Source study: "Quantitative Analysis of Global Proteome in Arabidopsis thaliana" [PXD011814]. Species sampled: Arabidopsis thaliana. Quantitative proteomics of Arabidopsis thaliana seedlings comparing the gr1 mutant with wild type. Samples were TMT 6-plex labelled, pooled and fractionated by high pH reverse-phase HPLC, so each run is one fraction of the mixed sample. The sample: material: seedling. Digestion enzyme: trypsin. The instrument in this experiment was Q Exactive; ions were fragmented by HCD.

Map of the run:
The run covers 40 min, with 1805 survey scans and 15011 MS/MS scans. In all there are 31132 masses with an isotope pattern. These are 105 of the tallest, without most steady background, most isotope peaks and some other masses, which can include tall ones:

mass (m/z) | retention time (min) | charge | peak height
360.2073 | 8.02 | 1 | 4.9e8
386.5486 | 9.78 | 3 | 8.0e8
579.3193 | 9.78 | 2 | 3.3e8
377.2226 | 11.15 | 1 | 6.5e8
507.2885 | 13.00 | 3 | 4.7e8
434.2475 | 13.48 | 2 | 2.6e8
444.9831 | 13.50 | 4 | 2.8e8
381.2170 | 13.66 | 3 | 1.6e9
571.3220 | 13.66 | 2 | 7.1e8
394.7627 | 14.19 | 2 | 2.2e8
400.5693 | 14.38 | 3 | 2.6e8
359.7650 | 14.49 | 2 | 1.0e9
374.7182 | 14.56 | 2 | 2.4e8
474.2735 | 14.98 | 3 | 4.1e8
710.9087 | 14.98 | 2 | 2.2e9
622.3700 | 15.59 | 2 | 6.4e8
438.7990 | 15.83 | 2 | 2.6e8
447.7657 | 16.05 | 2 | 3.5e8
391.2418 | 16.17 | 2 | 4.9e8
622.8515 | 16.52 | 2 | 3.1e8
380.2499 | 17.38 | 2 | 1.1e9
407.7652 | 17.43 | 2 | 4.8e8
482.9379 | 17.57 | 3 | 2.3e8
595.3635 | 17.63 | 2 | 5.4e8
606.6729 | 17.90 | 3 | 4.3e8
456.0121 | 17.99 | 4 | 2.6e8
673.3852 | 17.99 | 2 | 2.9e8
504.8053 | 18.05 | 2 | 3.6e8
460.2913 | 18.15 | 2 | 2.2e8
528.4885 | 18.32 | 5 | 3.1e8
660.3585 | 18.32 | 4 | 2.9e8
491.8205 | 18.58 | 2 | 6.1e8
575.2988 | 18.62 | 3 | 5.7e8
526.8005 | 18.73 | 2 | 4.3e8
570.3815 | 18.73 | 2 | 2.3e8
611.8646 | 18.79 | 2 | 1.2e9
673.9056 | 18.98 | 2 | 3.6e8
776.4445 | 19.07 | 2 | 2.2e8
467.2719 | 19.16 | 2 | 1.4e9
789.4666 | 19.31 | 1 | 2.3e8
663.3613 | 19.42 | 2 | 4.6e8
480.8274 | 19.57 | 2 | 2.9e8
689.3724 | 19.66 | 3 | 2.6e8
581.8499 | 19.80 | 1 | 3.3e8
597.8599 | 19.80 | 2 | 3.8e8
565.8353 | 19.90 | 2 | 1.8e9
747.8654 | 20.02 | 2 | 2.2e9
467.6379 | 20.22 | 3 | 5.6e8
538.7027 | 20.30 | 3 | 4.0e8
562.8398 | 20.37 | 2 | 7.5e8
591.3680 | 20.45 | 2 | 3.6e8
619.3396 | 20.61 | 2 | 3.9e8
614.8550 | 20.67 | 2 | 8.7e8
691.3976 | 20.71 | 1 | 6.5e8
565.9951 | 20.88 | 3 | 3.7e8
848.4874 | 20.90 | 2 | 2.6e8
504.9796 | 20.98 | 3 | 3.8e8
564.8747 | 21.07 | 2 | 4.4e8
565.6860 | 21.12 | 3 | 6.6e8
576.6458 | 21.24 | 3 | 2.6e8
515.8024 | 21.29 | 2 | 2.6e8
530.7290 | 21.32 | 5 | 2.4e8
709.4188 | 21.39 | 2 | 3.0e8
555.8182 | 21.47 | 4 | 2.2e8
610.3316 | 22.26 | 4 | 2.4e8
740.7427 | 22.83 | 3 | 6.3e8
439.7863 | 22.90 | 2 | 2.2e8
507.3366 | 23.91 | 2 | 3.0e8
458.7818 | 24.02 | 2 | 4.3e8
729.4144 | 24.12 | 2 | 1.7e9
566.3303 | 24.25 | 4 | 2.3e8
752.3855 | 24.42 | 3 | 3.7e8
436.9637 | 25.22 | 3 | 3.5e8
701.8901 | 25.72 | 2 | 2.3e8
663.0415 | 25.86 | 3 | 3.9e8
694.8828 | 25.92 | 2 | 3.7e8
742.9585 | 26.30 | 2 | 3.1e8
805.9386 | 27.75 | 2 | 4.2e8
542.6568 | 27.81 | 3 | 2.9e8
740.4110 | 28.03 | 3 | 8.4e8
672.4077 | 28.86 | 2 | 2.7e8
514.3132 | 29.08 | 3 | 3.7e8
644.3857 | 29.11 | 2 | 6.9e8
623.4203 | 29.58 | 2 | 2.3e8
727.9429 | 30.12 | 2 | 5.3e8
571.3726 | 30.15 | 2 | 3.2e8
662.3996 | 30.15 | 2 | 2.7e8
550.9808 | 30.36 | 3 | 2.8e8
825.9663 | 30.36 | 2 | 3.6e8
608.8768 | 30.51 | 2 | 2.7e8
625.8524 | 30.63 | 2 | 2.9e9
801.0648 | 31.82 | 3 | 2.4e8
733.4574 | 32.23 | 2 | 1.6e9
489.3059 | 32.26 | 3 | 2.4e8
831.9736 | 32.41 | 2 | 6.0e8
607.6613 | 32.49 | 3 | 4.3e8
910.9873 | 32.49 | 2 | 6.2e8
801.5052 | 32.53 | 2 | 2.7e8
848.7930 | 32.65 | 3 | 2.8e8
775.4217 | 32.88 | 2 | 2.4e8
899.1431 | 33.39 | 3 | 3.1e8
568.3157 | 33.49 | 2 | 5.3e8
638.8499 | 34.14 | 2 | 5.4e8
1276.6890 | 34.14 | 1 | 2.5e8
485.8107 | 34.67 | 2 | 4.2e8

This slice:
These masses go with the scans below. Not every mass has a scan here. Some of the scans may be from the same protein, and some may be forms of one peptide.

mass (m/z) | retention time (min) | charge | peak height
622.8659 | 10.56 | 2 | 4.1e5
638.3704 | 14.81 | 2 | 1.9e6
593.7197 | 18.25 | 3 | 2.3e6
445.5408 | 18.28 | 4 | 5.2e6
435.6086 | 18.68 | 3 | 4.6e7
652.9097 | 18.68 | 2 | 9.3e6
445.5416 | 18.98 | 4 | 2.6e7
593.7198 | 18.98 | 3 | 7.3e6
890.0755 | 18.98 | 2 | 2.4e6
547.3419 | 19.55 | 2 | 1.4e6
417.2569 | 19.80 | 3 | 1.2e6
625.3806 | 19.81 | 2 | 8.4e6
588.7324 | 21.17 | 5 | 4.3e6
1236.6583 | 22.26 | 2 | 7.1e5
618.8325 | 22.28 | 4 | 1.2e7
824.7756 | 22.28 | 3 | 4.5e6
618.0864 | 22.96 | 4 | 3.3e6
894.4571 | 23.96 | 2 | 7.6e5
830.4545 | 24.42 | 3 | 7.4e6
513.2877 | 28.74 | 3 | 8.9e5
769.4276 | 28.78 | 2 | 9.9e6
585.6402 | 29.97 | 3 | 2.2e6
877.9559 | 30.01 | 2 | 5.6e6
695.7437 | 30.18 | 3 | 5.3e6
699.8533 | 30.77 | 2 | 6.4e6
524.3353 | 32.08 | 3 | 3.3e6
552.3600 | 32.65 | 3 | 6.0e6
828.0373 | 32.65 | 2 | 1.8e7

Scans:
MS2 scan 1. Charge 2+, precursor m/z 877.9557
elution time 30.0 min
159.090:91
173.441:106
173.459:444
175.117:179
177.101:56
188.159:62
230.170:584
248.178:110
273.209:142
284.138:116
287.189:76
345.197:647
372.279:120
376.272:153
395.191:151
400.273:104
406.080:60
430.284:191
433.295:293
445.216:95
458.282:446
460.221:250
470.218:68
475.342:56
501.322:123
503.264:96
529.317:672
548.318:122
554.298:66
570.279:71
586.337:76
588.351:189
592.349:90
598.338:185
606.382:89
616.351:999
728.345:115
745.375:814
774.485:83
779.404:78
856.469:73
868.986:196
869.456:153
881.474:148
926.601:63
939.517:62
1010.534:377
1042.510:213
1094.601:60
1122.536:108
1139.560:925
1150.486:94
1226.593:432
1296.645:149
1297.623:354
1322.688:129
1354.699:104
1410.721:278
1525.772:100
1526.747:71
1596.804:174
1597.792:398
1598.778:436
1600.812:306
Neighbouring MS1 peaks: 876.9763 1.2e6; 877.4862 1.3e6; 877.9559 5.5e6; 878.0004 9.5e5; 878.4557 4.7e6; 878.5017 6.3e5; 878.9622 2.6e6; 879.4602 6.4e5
Assignment: [TMT6plex]-DLASPPAEPWWTR (high)
Protein: 24-methylenesterol C-methyltransferase 2 (SMT2, Q39227)
Marked peaks: 175.117 is y1, 745.375 is y5, 1042.510 is y8, 1139.560 is y9, 570.279 is y9^2, 1226.593 is y10, 1297.623 is y11, 1410.721 is y12, 345.197 is b1, 458.282 is b2, 529.317 is b3, 616.351 is b4, 1010.534 is b8, 445.216 is y3-NH3, 728.345 is y5-NH3, 1122.536 is y9-NH3, 598.338 is b4-H2O, 430.284 is a2, 501.322 is a3, 588.351 is a4, 869.456 is precursor-NH3^2, 284.138 is PW internal, 395.191 is PPAE internal, 470.218 is PWW internal, 159.090 is immonium W, 230.170 is cleaved tag

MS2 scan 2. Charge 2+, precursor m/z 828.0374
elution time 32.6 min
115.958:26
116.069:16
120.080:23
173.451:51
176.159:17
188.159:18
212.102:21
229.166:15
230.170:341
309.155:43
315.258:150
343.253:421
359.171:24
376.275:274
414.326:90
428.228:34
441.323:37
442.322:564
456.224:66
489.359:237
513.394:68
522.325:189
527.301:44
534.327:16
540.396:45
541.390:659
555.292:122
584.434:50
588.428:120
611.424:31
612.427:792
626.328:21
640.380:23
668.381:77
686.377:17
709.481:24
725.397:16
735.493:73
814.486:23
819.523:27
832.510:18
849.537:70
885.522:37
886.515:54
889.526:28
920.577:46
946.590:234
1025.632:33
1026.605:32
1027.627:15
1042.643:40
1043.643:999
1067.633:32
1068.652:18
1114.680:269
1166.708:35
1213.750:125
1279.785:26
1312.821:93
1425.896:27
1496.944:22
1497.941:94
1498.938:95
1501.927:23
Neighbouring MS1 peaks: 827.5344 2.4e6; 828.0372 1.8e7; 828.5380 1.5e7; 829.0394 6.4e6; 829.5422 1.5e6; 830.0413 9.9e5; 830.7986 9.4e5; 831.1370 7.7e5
Assignment: [TMT6plex]-LVVAPPNFVIK[TMT6plex] (high)
Protein: Proteasome subunit beta type-2-A (PBD1, O23714)
Marked peaks: 376.275 is y1, 489.359 is y2, 588.428 is y3, 735.493 is y4, 849.537 is y5, 946.590 is y6, 1043.643 is y7, 522.325 is y7^2, 1114.680 is y8, 1213.750 is y9, 1312.821 is y10, 343.253 is b1, 442.322 is b2, 541.390 is b3, 612.427 is b4, 709.481 is b5, 920.577 is b7, 1067.633 is b8, 1166.708 is b9, 1279.785 is b10, 832.510 is y5-NH3, 315.258 is a1, 414.326 is a2, 513.394 is a3, 584.434 is a4, 819.523 is precursor-NH3^2, 212.102 is PN internal, 309.155 is PPN internal, 359.171 is PNF internal, 456.224 is PPNF internal, 555.292 is PPNFV internal, 120.080 is immonium F, 230.170 is cleaved tag

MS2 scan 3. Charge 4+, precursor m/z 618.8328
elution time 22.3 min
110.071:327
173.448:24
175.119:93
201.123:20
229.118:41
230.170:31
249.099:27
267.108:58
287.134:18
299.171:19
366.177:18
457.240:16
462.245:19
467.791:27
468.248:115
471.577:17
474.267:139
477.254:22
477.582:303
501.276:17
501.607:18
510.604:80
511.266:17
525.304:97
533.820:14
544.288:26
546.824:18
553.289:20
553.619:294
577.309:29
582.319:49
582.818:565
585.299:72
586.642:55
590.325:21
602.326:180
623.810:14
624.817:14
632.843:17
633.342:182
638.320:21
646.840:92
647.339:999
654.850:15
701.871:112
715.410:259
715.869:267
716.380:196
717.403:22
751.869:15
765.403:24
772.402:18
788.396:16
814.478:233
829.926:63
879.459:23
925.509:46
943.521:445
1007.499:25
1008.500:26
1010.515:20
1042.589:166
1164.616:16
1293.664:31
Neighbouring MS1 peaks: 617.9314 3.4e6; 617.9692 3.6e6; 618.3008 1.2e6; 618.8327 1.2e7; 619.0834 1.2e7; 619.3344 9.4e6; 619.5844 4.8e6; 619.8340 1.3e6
Assignment: [TMT6plex]-FK[TMT6plex]AEDDEHVEVIQGIER (high)
Protein: 24-methylenesterol C-methyltransferase 2 (SMT2, Q39227)
Marked peaks: 175.119 is y1, 474.267 is y4, 602.326 is y5, 715.410 is y6, 814.478 is y7, 943.521 is y8, 1042.589 is y9, 590.325 is y10^2, 654.850 is y11^2, 467.791 is b4^2, 525.304 is b5^2, 582.818 is b6^2, 1293.664 is b7, 647.339 is b7^2, 715.869 is b8^2, 477.582 is b8^3, 765.403 is b9^2, 510.604 is b9^3, 829.926 is b10^2, 553.619 is b10^3, 879.459 is b11^2, 586.642 is b11^3, 287.134 is y2-NH3, 457.240 is y4-NH3, 585.299 is y5-NH3, 925.509 is y8-H2O, 201.123 is VE-CO internal, 229.118 is VE internal, 249.099 is EH-H2O internal, 267.108 is EH internal, 299.171 is IQG internal, 366.177 is EHV internal, 110.071 is immonium H, 230.170 is cleaved tag

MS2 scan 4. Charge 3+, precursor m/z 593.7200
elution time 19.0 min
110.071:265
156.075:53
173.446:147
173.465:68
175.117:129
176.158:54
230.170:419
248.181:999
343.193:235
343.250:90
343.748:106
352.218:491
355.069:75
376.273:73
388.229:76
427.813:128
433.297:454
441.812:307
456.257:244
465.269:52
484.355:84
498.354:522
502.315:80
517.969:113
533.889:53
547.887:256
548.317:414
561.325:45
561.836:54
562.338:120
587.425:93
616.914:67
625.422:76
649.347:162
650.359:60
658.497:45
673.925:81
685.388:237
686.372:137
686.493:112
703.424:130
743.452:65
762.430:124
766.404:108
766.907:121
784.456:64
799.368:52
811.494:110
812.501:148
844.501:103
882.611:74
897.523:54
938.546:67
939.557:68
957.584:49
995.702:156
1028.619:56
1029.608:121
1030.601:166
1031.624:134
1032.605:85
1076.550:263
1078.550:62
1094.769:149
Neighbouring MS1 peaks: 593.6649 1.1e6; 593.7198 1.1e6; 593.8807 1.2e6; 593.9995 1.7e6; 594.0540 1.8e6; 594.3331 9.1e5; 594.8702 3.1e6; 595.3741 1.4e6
Assignment: [TMT6plex]-K[TMT6plex]VPVLVHN[Deamidated]GK[TMT6plex] (high)
Protein: Glutathione S-transferase U5 (GSTU5, P46421) (or a close relative)
Marked peaks: 376.273 is y1, 433.297 is y2, 548.317 is y3, 685.388 is y4, 343.193 is y4^2, 784.456 is y5, 897.523 is y6, 587.425 is b1, 686.493 is b2, 343.748 is b2^2, 882.611 is b4, 441.812 is b4^2, 995.702 is b5, 498.354 is b5^2, 1094.769 is b6, 547.887 is b6^2, 673.925 is b8^2, 658.497 is a2, 110.071 is immonium H, 230.170 is cleaved tag

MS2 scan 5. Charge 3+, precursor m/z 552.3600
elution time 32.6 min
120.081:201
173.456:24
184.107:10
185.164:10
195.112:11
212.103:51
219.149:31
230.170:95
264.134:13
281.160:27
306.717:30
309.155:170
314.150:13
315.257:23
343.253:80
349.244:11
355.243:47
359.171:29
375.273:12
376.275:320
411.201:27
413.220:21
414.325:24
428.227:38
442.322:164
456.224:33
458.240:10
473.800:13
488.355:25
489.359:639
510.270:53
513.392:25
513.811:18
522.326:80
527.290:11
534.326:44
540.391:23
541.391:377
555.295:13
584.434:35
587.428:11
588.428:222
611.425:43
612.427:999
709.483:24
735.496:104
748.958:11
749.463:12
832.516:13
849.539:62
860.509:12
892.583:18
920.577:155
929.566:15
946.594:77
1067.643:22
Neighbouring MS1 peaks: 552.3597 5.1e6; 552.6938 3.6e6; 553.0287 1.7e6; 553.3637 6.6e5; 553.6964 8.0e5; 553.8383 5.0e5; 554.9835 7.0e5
The same neutral mass as scan 2, in a different charge state and at about the same time. Recurring here: scan 2's b8, y1, y2, y3, y4, y5, y6 and y7^2.
Assignment: [TMT6plex]-LVVAPPNFVIK[TMT6plex] (high)
Protein: Proteasome subunit beta type-2-A (PBD1, O23714)
Marked peaks: 376.275 is y1, 489.359 is y2, 588.428 is y3, 735.496 is y4, 849.539 is y5, 946.594 is y6, 473.800 is y6^2, 522.326 is y7^2, 343.253 is b1, 442.322 is b2, 541.391 is b3, 612.427 is b4, 709.483 is b5, 920.577 is b7, 1067.643 is b8, 832.516 is y5-NH3, 929.566 is y6-NH3, 513.811 is y7-NH3^2, 315.257 is a1, 414.325 is a2, 513.392 is a3, 584.434 is a4, 892.583 is a7, 184.107 is PN-CO internal, 195.112 is PP internal, 212.103 is PN internal, 309.155 is PPN internal, 359.171 is PNF internal, 456.224 is PPNF internal, 458.240 is PNFV internal, 555.295 is PPNFV internal, 120.081 is immonium F, 230.170 is cleaved tag

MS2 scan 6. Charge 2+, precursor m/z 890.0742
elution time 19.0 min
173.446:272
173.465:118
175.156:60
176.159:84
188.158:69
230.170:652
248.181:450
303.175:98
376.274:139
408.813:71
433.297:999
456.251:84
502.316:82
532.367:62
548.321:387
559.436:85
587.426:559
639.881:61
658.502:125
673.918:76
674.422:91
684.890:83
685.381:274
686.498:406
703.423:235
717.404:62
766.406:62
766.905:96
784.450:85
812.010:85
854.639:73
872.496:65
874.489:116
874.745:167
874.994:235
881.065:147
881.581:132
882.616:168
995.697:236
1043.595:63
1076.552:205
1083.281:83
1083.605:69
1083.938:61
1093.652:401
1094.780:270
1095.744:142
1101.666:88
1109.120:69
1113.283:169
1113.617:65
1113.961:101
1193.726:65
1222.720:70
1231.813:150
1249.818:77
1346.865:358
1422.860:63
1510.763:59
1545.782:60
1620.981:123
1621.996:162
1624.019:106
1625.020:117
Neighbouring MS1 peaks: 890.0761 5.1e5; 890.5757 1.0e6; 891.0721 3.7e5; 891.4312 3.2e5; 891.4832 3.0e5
Same neutral mass as scan 4, at another charge and at about the same time. Recurring here: that scan's b4, b5, b6, y1, y2, y3, y4 and y5.
Assignment: [TMT6plex]-K[TMT6plex]VPVLVHN[Deamidated]GK[TMT6plex] (high)
Protein: Glutathione S-transferase U5 (GSTU5, P46421) (or a close relative)
Marked peaks: 376.274 is y1, 433.297 is y2, 548.321 is y3, 685.381 is y4, 784.450 is y5, 1093.652 is y8, 587.426 is b1, 686.498 is b2, 882.616 is b4, 995.697 is b5, 1094.780 is b6, 1231.813 is b7, 1346.865 is b8, 559.436 is a1, 658.502 is a2, 881.065 is precursor-H2O^2, 230.170 is cleaved tag

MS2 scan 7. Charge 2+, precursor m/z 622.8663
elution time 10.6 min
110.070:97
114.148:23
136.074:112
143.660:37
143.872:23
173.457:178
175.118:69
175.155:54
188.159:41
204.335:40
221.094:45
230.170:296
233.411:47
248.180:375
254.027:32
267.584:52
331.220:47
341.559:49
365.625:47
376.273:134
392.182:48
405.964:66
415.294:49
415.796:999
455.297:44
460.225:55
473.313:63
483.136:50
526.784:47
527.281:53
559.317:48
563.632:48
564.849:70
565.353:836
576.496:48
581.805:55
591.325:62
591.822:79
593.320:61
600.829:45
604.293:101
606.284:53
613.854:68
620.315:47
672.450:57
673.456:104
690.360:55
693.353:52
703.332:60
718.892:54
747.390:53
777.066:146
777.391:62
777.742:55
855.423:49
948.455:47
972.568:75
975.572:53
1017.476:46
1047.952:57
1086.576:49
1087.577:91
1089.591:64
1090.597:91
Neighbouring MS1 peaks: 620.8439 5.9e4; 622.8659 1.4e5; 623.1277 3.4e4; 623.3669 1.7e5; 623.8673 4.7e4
Assignment: no reliable match

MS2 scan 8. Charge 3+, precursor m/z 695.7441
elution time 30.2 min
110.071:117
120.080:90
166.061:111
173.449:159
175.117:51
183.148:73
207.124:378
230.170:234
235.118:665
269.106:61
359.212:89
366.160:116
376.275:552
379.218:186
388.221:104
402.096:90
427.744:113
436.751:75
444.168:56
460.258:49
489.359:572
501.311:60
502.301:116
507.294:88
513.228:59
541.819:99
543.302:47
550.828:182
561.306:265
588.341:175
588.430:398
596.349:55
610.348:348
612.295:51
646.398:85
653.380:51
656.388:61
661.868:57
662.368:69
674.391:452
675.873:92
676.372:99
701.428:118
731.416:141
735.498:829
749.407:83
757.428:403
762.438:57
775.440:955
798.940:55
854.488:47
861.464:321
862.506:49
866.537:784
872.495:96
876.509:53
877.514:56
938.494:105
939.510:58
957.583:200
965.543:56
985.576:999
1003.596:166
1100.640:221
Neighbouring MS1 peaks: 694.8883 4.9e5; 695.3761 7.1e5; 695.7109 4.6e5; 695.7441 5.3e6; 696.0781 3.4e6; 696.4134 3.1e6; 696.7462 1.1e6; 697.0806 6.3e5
Assignment: [TMT6plex]-ETTITPLPHMFVIK[TMT6plex] (high)
Protein: Succinate dehydrogenase [ubiquinone] iron-sulfur subunit 2, mitochondrial (SDH2-2, Q8LB02) (or a close relative)
Marked peaks: 376.275 is y1, 489.359 is y2, 588.430 is y3, 735.498 is y4, 866.537 is y5, 1003.596 is y6, 502.301 is y6^2, 1100.640 is y7, 550.828 is y7^2, 359.212 is b1, 460.258 is b2, 561.306 is b3, 674.391 is b4, 775.440 is b5, 872.495 is b6, 985.576 is b7, 610.348 is b9^2, 675.873 is b10^2, 749.407 is b11^2, 798.940 is b12^2, 543.302 is b3-H2O, 656.388 is b4-H2O, 757.428 is b5-H2O, 854.488 is b6-H2O, 646.398 is a4, 957.583 is a7, 207.124 is PH-CO internal, 235.118 is PH internal, 269.106 is HM internal, 366.160 is PHM internal, 513.228 is PHMF internal, 612.295 is PHMFV internal, 110.071 is immonium H, 120.080 is immonium F, 230.170 is cleaved tag, 676.372 is b10^2 isotope

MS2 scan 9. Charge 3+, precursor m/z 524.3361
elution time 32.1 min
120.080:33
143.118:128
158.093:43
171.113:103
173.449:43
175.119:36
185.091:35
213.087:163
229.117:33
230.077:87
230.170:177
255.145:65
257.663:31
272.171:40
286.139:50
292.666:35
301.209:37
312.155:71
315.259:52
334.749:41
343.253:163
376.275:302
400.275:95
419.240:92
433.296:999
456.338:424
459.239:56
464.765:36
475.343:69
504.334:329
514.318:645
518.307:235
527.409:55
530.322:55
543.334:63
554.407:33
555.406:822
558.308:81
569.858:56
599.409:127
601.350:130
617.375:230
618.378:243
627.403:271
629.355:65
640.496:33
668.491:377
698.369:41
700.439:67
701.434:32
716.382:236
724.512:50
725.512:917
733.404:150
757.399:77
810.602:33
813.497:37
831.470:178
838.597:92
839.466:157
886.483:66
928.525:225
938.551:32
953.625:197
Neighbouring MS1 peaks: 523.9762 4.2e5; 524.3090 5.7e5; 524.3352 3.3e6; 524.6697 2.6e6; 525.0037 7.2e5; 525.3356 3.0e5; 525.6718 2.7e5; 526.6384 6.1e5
Assignment: [TMT6plex]-ILVLGLDNAGK[TMT6plex] (high)
Protein: ADP-ribosylation factor 3 (ARF3, P40940)
Marked peaks: 376.275 is y1, 433.296 is y2, 504.334 is y3, 618.378 is y4, 733.404 is y5, 343.253 is b1, 456.338 is b2, 555.406 is b3, 668.491 is b4, 725.512 is b5, 838.597 is b6, 953.625 is b7, 601.350 is y4-NH3, 716.382 is y5-NH3, 886.483 is y7-NH3, 315.259 is a1, 527.409 is a3, 640.496 is a4, 810.602 is a6, 143.118 is LG-CO internal, 171.113 is LG internal, 229.117 is LD internal, 230.077 is DN internal, 286.139 is GLD internal, 230.170 is cleaved tag

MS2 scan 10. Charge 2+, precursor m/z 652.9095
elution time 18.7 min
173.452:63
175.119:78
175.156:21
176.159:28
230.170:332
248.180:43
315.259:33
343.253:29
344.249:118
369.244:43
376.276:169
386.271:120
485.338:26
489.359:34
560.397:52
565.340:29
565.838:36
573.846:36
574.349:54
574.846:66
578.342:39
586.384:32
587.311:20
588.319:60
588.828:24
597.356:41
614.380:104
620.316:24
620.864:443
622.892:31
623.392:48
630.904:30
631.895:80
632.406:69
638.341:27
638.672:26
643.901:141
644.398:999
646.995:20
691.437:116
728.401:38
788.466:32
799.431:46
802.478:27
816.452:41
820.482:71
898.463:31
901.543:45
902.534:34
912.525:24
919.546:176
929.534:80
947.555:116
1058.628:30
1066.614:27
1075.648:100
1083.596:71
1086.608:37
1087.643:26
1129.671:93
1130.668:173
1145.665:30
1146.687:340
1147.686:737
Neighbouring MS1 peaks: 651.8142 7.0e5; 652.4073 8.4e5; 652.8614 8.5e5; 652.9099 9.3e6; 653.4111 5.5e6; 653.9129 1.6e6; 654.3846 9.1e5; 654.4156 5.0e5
Assignment: [TMT6plex]-RVEMALK[TMT6plex] (high)
Protein: Glutathione S-transferase U5 (GSTU5, P46421) (or a close relative)
Marked peaks: 376.276 is y1, 489.359 is y2, 560.397 is y3, 691.437 is y4, 820.482 is y5, 919.546 is y6, 386.271 is b1, 485.338 is b2, 614.380 is b3, 816.452 is b5, 929.534 is b6, 901.543 is y6-H2O, 597.356 is b3-NH3, 728.401 is b4-NH3, 799.431 is b5-NH3, 586.384 is a3, 788.466 is a5, 643.901 is precursor-H2O^2, 644.398 is precursor-NH3^2, 230.170 is cleaved tag

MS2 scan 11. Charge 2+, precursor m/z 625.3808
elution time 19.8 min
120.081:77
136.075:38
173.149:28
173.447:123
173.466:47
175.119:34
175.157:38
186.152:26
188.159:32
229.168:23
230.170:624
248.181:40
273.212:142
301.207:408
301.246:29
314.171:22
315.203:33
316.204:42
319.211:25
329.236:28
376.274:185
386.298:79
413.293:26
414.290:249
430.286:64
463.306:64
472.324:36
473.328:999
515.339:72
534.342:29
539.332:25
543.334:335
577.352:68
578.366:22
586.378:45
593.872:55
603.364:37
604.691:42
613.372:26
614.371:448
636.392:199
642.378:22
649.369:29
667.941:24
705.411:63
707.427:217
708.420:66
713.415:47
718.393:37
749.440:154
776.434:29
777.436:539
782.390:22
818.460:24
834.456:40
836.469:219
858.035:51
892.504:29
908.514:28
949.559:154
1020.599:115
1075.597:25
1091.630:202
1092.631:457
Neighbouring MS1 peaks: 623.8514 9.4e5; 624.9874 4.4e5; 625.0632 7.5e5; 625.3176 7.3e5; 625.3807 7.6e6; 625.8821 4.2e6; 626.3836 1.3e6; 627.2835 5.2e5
Assignment: [TMT6plex]-AIEAYPK[TMT6plex] (high)
Protein: Probable bifunctional methylthioribulose-1-phosphate dehydratase/enolase-phosphatase E1 (At5g53850, Q9FN41)
Marked peaks: 376.274 is y1, 473.328 is y2, 636.392 is y3, 707.427 is y4, 836.469 is y5, 949.559 is y6, 301.207 is b1, 414.290 is b2, 543.334 is b3, 614.371 is b4, 777.436 is b5, 818.460 is y5-H2O, 273.212 is a1, 386.298 is a2, 515.339 is a3, 586.378 is a4, 749.440 is a5, 314.171 is IEA internal, 136.075 is immonium Y, 230.170 is cleaved tag

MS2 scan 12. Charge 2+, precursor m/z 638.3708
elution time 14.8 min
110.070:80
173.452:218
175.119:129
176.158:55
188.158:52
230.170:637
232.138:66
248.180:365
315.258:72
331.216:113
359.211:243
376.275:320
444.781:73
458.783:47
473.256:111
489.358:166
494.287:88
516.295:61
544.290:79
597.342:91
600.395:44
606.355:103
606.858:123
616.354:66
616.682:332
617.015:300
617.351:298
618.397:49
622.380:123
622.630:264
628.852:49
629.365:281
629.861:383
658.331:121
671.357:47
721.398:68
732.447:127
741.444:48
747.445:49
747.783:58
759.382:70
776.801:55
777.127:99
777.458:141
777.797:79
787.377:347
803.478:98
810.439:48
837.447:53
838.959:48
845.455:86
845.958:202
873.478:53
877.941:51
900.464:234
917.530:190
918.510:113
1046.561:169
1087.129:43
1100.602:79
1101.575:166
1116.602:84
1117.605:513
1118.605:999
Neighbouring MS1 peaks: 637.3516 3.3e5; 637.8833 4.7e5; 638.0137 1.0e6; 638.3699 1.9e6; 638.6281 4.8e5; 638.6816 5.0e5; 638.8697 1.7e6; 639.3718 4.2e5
Assignment: [TMT6plex]-ENANEIK[TMT6plex] (high)
Protein: Glutamate dehydrogenase 1 (GDH1, Q43314) (or a close relative)
Marked peaks: 376.275 is y1, 489.358 is y2, 618.397 is y3, 732.447 is y4, 803.478 is y5, 917.530 is y6, 359.211 is b1, 473.256 is b2, 544.290 is b3, 658.331 is b4, 787.377 is b5, 900.464 is b6, 600.395 is y3-H2O, 331.216 is a1, 516.295 is a3, 759.382 is a5, 629.365 is precursor-H2O^2, 629.861 is precursor-NH3^2, 230.170 is cleaved tag

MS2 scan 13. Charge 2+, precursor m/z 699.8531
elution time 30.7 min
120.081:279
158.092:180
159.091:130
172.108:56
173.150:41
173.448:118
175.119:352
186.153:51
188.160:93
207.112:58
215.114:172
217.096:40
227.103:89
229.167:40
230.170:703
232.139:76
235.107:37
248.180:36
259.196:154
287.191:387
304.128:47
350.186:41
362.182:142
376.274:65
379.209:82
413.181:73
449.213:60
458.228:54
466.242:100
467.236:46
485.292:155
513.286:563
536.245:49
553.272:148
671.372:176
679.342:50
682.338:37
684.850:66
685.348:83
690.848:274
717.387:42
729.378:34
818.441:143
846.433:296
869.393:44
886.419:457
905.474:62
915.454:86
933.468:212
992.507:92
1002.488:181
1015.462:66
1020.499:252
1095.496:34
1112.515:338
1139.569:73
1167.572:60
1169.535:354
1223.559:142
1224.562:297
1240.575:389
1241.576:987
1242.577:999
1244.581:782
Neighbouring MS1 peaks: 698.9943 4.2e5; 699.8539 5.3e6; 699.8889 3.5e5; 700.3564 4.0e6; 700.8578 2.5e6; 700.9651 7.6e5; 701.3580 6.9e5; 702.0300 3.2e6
Assignment: [TMT6plex]-GPEWFSSFGR (high)
Protein: NADH dehydrogenase [ubiquinone] flavoprotein 1, mitochondrial (At5g08530, Q9FNN5)
Marked peaks: 175.119 is y1, 232.139 is y2, 379.209 is y3, 466.242 is y4, 553.272 is y5, 886.419 is y7, 1015.462 is y8, 1112.515 is y9, 287.191 is b1, 513.286 is b3, 846.433 is b5, 933.468 is b6, 1020.499 is b7, 1167.572 is b8, 158.092 is y1-NH3, 215.114 is y2-NH3, 362.182 is y3-NH3, 449.213 is y4-NH3, 536.245 is y5-NH3, 869.393 is y7-NH3, 1095.496 is y9-NH3, 915.454 is b6-H2O, 1002.488 is b7-H2O, 259.196 is a1, 485.292 is a3, 818.441 is a5, 905.474 is a6, 992.507 is a7, 1139.569 is a8, 690.848 is precursor-H2O^2, 207.112 is FS-CO internal, 217.096 is FS-H2O internal, 227.103 is PE internal, 235.107 is FS internal, 413.181 is PEW internal, 120.081 is immonium F, 159.091 is immonium W, 230.170 is cleaved tag

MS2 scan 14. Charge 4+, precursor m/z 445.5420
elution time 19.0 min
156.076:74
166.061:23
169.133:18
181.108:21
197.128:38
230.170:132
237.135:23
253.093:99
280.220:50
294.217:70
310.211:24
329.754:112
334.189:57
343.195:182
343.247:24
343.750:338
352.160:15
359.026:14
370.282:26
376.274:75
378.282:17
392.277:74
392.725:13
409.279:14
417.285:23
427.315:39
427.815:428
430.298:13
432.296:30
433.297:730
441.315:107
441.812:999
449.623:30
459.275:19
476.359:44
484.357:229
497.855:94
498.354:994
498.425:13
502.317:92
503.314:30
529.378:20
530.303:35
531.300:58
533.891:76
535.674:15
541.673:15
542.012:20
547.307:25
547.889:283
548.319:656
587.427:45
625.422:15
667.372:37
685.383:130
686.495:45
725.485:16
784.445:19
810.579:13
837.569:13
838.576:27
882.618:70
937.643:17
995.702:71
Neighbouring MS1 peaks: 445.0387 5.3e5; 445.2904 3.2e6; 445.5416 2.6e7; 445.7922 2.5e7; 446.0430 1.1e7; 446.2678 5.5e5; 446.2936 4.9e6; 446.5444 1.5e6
Same neutral mass as scan 4, in a different charge state and at about the same time. The peaks in common include scan 4's b5^2, b6^2, y1, y2, y3, y4, y4^2 and y5.
Assignment: [TMT6plex]-K[TMT6plex]VPVLVHN[Deamidated]GK[TMT6plex] (high)
Protein: Glutathione S-transferase U5 (GSTU5, P46421) (or a close relative)
Marked peaks: 376.274 is y1, 433.297 is y2, 548.319 is y3, 685.383 is y4, 343.195 is y4^2, 784.445 is y5, 392.725 is y5^2, 587.427 is b1, 294.217 is b1^2, 686.495 is b2, 343.750 is b2^2, 392.277 is b3^2, 882.618 is b4, 441.812 is b4^2, 995.702 is b5, 498.354 is b5^2, 547.889 is b6^2, 449.623 is b8^3, 531.300 is y3-NH3, 667.372 is y4-H2O, 169.133 is VP-CO internal, 197.128 is VP internal, 237.135 is VH internal, 253.093 is HN[Deamidated] internal, 310.211 is PVL internal, 352.160 is VHN[Deamidated] internal, 409.279 is VPVL internal, 230.170 is cleaved tag

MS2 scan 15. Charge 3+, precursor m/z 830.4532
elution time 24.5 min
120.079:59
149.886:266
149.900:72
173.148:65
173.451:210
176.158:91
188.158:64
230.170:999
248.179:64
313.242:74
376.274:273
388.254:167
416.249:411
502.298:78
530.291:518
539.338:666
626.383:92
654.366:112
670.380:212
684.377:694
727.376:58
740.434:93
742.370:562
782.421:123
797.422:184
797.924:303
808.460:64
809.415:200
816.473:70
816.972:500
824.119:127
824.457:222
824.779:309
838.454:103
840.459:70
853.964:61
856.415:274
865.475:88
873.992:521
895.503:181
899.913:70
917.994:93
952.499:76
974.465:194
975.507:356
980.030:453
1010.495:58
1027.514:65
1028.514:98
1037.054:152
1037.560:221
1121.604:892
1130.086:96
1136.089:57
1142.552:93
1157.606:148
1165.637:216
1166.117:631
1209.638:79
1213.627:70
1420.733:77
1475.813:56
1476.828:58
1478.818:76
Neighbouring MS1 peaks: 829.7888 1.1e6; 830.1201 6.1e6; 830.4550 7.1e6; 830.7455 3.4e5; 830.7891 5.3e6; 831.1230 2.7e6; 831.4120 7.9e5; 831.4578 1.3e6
Assignment: [TMT6plex]-WNPDNPGK[TMT6plex]PELQDYK[TMT6plex] at M+1 (high)
Protein: Succinate dehydrogenase [ubiquinone] iron-sulfur subunit 2, mitochondrial (SDH2-2, Q8LB02)
Marked peaks: 376.274 is y1, 539.338 is y2, 654.366 is y3, 782.421 is y4, 895.503 is y5, 1121.604 is y7, 816.972 is y10^2, 873.992 is y11^2, 980.030 is y13^2, 1037.054 is y14^2, 416.249 is b1, 530.291 is b2, 742.370 is b4, 856.415 is b5, 1010.495 is b7, 684.377 is b8^2, 797.422 is b10^2, 853.964 is b11^2, 917.994 is b12^2, 975.507 is b13^2, 808.460 is y10-NH3^2, 865.475 is y11-NH3^2, 388.254 is a1, 502.298 is a2, 824.119 is precursor-H2O^3, 626.383 is NPGK[TMT6plex] internal, 230.170 is cleaved tag, 797.924 is b10^2 isotope, 824.457 is precursor-H2O^3 isotope, 1037.560 is y14^2 isotope

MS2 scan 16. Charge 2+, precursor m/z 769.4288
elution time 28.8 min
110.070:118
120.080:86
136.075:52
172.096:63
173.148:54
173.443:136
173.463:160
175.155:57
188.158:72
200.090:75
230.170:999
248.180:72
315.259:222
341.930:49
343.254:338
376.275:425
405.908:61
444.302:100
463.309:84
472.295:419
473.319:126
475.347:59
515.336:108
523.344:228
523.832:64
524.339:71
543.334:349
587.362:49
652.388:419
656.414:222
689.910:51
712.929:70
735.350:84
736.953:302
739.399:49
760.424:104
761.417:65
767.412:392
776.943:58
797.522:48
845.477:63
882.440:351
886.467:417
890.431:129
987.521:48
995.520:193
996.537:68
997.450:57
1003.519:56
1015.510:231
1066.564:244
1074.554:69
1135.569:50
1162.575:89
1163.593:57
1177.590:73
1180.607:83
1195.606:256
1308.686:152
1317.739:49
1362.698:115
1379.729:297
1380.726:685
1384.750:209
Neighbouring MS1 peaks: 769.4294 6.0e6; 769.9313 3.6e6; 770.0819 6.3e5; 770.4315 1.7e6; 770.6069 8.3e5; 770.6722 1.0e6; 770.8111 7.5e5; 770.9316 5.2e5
Assignment: [TMT6plex]-LEAIDDEFK[TMT6plex] (high)
Protein: Succinate dehydrogenase [ubiquinone] iron-sulfur subunit 2, mitochondrial (SDH2-2, Q8LB02) (or a close relative)
Marked peaks: 376.275 is y1, 523.344 is y2, 652.388 is y3, 767.412 is y4, 882.440 is y5, 995.520 is y6, 1066.564 is y7, 1195.606 is y8, 343.254 is b1, 472.295 is b2, 543.334 is b3, 656.414 is b4, 886.467 is b6, 1015.510 is b7, 1162.575 is b8, 1177.590 is y8-H2O, 315.259 is a1, 444.302 is a2, 515.336 is a3, 987.521 is a7, 760.424 is precursor-H2O^2, 120.080 is immonium F, 230.170 is cleaved tag

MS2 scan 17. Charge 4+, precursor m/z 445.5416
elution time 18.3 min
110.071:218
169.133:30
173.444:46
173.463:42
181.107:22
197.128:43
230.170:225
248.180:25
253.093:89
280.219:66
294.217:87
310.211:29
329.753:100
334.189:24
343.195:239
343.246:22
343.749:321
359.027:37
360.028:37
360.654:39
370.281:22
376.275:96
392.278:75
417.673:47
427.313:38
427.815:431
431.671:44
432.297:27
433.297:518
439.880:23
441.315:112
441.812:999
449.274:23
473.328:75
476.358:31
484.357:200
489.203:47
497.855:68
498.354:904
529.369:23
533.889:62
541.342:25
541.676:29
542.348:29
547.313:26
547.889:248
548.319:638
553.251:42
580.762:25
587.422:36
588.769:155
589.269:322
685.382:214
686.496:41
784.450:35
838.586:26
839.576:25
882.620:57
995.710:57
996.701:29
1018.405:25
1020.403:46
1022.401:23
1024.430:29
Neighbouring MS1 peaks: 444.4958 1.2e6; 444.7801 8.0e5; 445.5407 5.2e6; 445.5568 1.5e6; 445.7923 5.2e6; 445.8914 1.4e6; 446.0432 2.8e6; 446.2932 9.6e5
The same neutral mass as scan 4, in a different charge state. Shared peaks include scan 4's b5^2, b6^2, y1, y2, y3, y4, y4^2 and y5.
Assignment: [TMT6plex]-K[TMT6plex]VPVLVHN[Deamidated]GK[TMT6plex] (high)
Protein: Glutathione S-transferase U5 (GSTU5, P46421) (or a close relative)
Marked peaks: 376.275 is y1, 433.297 is y2, 548.319 is y3, 685.382 is y4, 343.195 is y4^2, 784.450 is y5, 449.274 is y6^2, 587.422 is b1, 294.217 is b1^2, 686.496 is b2, 343.749 is b2^2, 392.278 is b3^2, 882.620 is b4, 441.812 is b4^2, 995.710 is b5, 498.354 is b5^2, 547.889 is b6^2, 169.133 is VP-CO internal, 197.128 is VP internal, 253.093 is HN[Deamidated] internal, 310.211 is PVL internal, 110.071 is immonium H, 230.170 is cleaved tag

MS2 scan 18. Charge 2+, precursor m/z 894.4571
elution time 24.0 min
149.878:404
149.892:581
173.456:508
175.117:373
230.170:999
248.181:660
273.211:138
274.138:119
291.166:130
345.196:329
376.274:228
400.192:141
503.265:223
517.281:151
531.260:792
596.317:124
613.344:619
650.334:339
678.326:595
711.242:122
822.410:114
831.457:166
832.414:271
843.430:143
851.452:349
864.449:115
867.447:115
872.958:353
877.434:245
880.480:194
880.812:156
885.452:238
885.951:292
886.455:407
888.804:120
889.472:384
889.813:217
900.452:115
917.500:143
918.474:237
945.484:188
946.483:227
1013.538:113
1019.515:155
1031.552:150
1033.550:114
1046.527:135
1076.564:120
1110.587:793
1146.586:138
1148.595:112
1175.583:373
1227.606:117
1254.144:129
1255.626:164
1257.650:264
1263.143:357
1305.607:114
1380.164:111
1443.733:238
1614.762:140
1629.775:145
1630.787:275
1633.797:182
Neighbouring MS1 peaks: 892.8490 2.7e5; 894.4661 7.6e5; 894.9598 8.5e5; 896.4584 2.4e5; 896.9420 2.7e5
Assignment: [TMT6plex]-DGEFPGITEPVNQR (high)
Protein: Pentatricopeptide repeat-containing protein At3g06430, chloroplastic (EMB2750, Q9SQU6)
Marked peaks: 175.117 is y1, 613.344 is y5, 843.430 is y7, 1013.538 is y9, 1110.587 is y10, 1257.650 is y11, 1443.733 is y13, 345.196 is b1, 531.260 is b3, 678.326 is b4, 832.414 is b6, 945.484 is b7, 1046.527 is b8, 1175.583 is b9, 400.192 is y3-NH3, 596.317 is y5-NH3, 503.265 is a3, 650.334 is a4, 885.452 is precursor-H2O^2, 885.951 is precursor-NH3^2, 230.170 is cleaved tag, 886.455 is precursor-NH3^2 isotope

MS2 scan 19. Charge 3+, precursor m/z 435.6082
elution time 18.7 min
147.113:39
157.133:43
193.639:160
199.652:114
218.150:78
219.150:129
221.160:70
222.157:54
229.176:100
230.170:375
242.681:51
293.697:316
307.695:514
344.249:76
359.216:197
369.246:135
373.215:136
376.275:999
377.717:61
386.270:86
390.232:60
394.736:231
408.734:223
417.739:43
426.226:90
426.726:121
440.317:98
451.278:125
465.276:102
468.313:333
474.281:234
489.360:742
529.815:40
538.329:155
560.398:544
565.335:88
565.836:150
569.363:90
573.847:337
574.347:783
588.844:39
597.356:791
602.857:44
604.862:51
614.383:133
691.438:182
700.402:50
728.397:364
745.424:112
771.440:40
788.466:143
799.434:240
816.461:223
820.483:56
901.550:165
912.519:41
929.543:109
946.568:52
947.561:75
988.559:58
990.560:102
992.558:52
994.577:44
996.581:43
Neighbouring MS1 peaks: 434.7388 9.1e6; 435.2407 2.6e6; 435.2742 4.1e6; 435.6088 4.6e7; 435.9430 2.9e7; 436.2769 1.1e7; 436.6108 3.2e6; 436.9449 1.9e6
Same neutral mass as scan 10, at another charge and at about the same time. The peaks in common include scan 10's b3, b5, b6, y1, y2, y3, y4 and y5.
Assignment: [TMT6plex]-RVEMALK[TMT6plex] (high)
Protein: Glutathione S-transferase U5 (GSTU5, P46421) (or a close relative)
Marked peaks: 376.275 is y1, 489.360 is y2, 560.398 is y3, 691.438 is y4, 820.483 is y5, 386.270 is b1, 193.639 is b1^2, 614.383 is b3, 307.695 is b3^2, 745.424 is b4, 373.215 is b4^2, 816.461 is b5, 408.734 is b5^2, 929.543 is b6, 465.276 is b6^2, 468.313 is b2-NH3, 597.356 is b3-NH3, 728.397 is b4-NH3, 799.434 is b5-NH3, 912.519 is b6-NH3, 788.466 is a5, 901.550 is a6, 230.170 is cleaved tag

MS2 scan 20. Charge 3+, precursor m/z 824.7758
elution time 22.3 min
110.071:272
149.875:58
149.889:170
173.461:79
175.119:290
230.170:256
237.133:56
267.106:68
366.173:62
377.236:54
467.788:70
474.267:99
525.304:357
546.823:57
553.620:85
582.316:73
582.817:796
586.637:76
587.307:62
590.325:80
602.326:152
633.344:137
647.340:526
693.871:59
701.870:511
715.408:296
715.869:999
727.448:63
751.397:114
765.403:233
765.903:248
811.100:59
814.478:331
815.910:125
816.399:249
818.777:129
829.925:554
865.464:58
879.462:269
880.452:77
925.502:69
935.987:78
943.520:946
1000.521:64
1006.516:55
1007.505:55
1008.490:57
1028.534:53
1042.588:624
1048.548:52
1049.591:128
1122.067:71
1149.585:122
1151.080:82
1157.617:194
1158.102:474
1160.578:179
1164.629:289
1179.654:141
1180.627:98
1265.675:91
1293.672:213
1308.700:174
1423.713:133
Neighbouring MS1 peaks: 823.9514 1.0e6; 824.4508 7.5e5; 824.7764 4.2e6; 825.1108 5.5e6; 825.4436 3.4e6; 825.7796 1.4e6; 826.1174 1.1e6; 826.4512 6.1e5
The same neutral mass as scan 3, at another charge and at about the same time. The peaks in common include scan 3's y1, y4, y5, y6, y7, y8, y9 and y10^2.
Assignment: [TMT6plex]-FK[TMT6plex]AEDDEHVEVIQGIER (high)
Protein: 24-methylenesterol C-methyltransferase 2 (SMT2, Q39227)
Marked peaks: 175.119 is y1, 474.267 is y4, 602.326 is y5, 715.408 is y6, 814.478 is y7, 943.520 is y8, 1042.588 is y9, 1179.654 is y10, 590.325 is y10^2, 1308.700 is y11, 1423.713 is y12, 1048.548 is y16^2, 377.236 is b1, 467.788 is b4^2, 525.304 is b5^2, 1164.629 is b6, 582.817 is b6^2, 1293.672 is b7, 647.340 is b7^2, 715.869 is b8^2, 765.403 is b9^2, 829.925 is b10^2, 879.462 is b11^2, 1028.534 is b14^2, 925.502 is y8-H2O, 1265.675 is a7, 818.777 is precursor-H2O^3, 237.133 is HV internal, 267.106 is EH internal, 110.071 is immonium H, 230.170 is cleaved tag, 765.903 is b9^2 isotope

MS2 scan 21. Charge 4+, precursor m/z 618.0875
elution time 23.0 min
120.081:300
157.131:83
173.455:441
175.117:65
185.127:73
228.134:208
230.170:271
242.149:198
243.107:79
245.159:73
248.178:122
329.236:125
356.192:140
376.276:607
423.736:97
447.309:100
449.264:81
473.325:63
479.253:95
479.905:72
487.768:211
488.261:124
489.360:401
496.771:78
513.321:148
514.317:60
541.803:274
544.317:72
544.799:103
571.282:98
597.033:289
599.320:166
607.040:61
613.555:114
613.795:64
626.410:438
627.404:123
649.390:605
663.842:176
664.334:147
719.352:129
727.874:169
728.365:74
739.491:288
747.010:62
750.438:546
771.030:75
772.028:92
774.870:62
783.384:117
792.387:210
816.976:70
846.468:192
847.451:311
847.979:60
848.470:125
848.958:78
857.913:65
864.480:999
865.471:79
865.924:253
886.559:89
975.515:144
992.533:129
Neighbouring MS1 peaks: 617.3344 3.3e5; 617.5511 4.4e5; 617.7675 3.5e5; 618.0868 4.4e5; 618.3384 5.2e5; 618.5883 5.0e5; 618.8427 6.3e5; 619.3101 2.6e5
Assignment: [TMT6plex]-VPSIIFEQEDGQHGGNK[TMT6plex]R (high)
Protein: hypothetical protein (AT9943_LOCUS16460, A0A7G2F0D8)
Marked peaks: 175.117 is y1, 449.264 is y6^2, 541.803 is y8^2, 599.320 is y9^2, 663.842 is y10^2, 727.874 is y11^2, 792.387 is y12^2, 865.924 is y13^2, 329.236 is b1, 513.321 is b3, 626.410 is b4, 739.491 is b5, 886.559 is b6, 719.352 is y11-NH3^2, 783.384 is y12-H2O^2, 120.081 is immonium F, 230.170 is cleaved tag

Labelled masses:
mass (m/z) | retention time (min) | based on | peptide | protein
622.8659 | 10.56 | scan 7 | unknown | -
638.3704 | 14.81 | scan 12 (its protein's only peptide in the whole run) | [TMT6plex]-ENANEIK[TMT6plex] | GDH1 (or a close relative) (rests on one peptide)
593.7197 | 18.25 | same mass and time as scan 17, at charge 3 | [TMT6plex]-K[TMT6plex]VPVLVHN[Deamidated]GK[TMT6plex] | GSTU5 (or a close relative)
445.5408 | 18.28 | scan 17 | [TMT6plex]-K[TMT6plex]VPVLVHN[Deamidated]GK[TMT6plex] | GSTU5 (or a close relative)
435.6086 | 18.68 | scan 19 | [TMT6plex]-RVEMALK[TMT6plex] | GSTU5 (or a close relative)
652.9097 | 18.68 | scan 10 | [TMT6plex]-RVEMALK[TMT6plex] | GSTU5 (or a close relative)
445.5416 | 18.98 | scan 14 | [TMT6plex]-K[TMT6plex]VPVLVHN[Deamidated]GK[TMT6plex] | GSTU5 (or a close relative)
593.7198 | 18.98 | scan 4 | [TMT6plex]-K[TMT6plex]VPVLVHN[Deamidated]GK[TMT6plex] | GSTU5 (or a close relative)
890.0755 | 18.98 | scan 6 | [TMT6plex]-K[TMT6plex]VPVLVHN[Deamidated]GK[TMT6plex] | GSTU5 (or a close relative)
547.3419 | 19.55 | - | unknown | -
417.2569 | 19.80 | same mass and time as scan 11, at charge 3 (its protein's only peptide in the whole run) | [TMT6plex]-AIEAYPK[TMT6plex] | At5g53850 (rests on one peptide)
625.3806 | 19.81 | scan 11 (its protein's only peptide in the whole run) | [TMT6plex]-AIEAYPK[TMT6plex] | At5g53850 (rests on one peptide)
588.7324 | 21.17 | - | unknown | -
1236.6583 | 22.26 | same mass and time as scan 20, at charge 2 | [TMT6plex]-FK[TMT6plex]AEDDEHVEVIQGIER | SMT2
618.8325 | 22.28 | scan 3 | [TMT6plex]-FK[TMT6plex]AEDDEHVEVIQGIER | SMT2
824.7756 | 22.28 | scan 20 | [TMT6plex]-FK[TMT6plex]AEDDEHVEVIQGIER | SMT2
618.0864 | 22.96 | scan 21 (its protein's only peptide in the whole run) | [TMT6plex]-VPSIIFEQEDGQHGGNK[TMT6plex]R | hypothetical protein (A0A7G2F0D8) (rests on one peptide)
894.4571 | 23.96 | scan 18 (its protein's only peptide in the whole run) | [TMT6plex]-DGEFPGITEPVNQR | EMB2750 (rests on one peptide)
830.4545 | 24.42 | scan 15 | [TMT6plex]-WNPDNPGK[TMT6plex]PELQDYK[TMT6plex] at M+1 | SDH2-2
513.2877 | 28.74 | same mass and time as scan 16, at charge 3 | [TMT6plex]-LEAIDDEFK[TMT6plex] | SDH2-2 (or a close relative)
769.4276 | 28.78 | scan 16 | [TMT6plex]-LEAIDDEFK[TMT6plex] | SDH2-2 (or a close relative)
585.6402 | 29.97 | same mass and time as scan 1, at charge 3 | [TMT6plex]-DLASPPAEPWWTR | SMT2
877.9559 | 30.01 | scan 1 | [TMT6plex]-DLASPPAEPWWTR | SMT2
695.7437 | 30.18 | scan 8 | [TMT6plex]-ETTITPLPHMFVIK[TMT6plex] | SDH2-2 (or a close relative)
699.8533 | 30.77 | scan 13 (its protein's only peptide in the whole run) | [TMT6plex]-GPEWFSSFGR | At5g08530 (rests on one peptide)
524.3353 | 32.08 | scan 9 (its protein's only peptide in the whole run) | [TMT6plex]-ILVLGLDNAGK[TMT6plex] | ARF3 (rests on one peptide)
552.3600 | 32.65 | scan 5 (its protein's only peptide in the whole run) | [TMT6plex]-LVVAPPNFVIK[TMT6plex] | PBD1 (rests on one peptide)
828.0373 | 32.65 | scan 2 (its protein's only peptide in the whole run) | [TMT6plex]-LVVAPPNFVIK[TMT6plex] | PBD1 (rests on one peptide)

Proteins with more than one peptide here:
- Scans 1, 3 and 20: 2 peptides of 24-methylenesterol C-methyltransferase 2 (SMT2, Q39227). These scans cover residues 235-251 and 280-292 of its 361 residues.
- Scans 4, 6, 10, 14, 17 and 19: 2 peptides of Glutathione S-transferase U5 (GSTU5, P46421). These scans cover residues 20-26 and 55-64 of its 224 residues. Each could also come from a close relative.
- Scans 8, 15 and 16: 3 peptides of Succinate dehydrogenase [ubiquinone] iron-sulfur subunit 2, mitochondrial (SDH2-2, Q8LB02). These scans cover residues 56-70, 131-144 and 238-246 of its 280 residues. 2 of the peptides could also come from a close relative.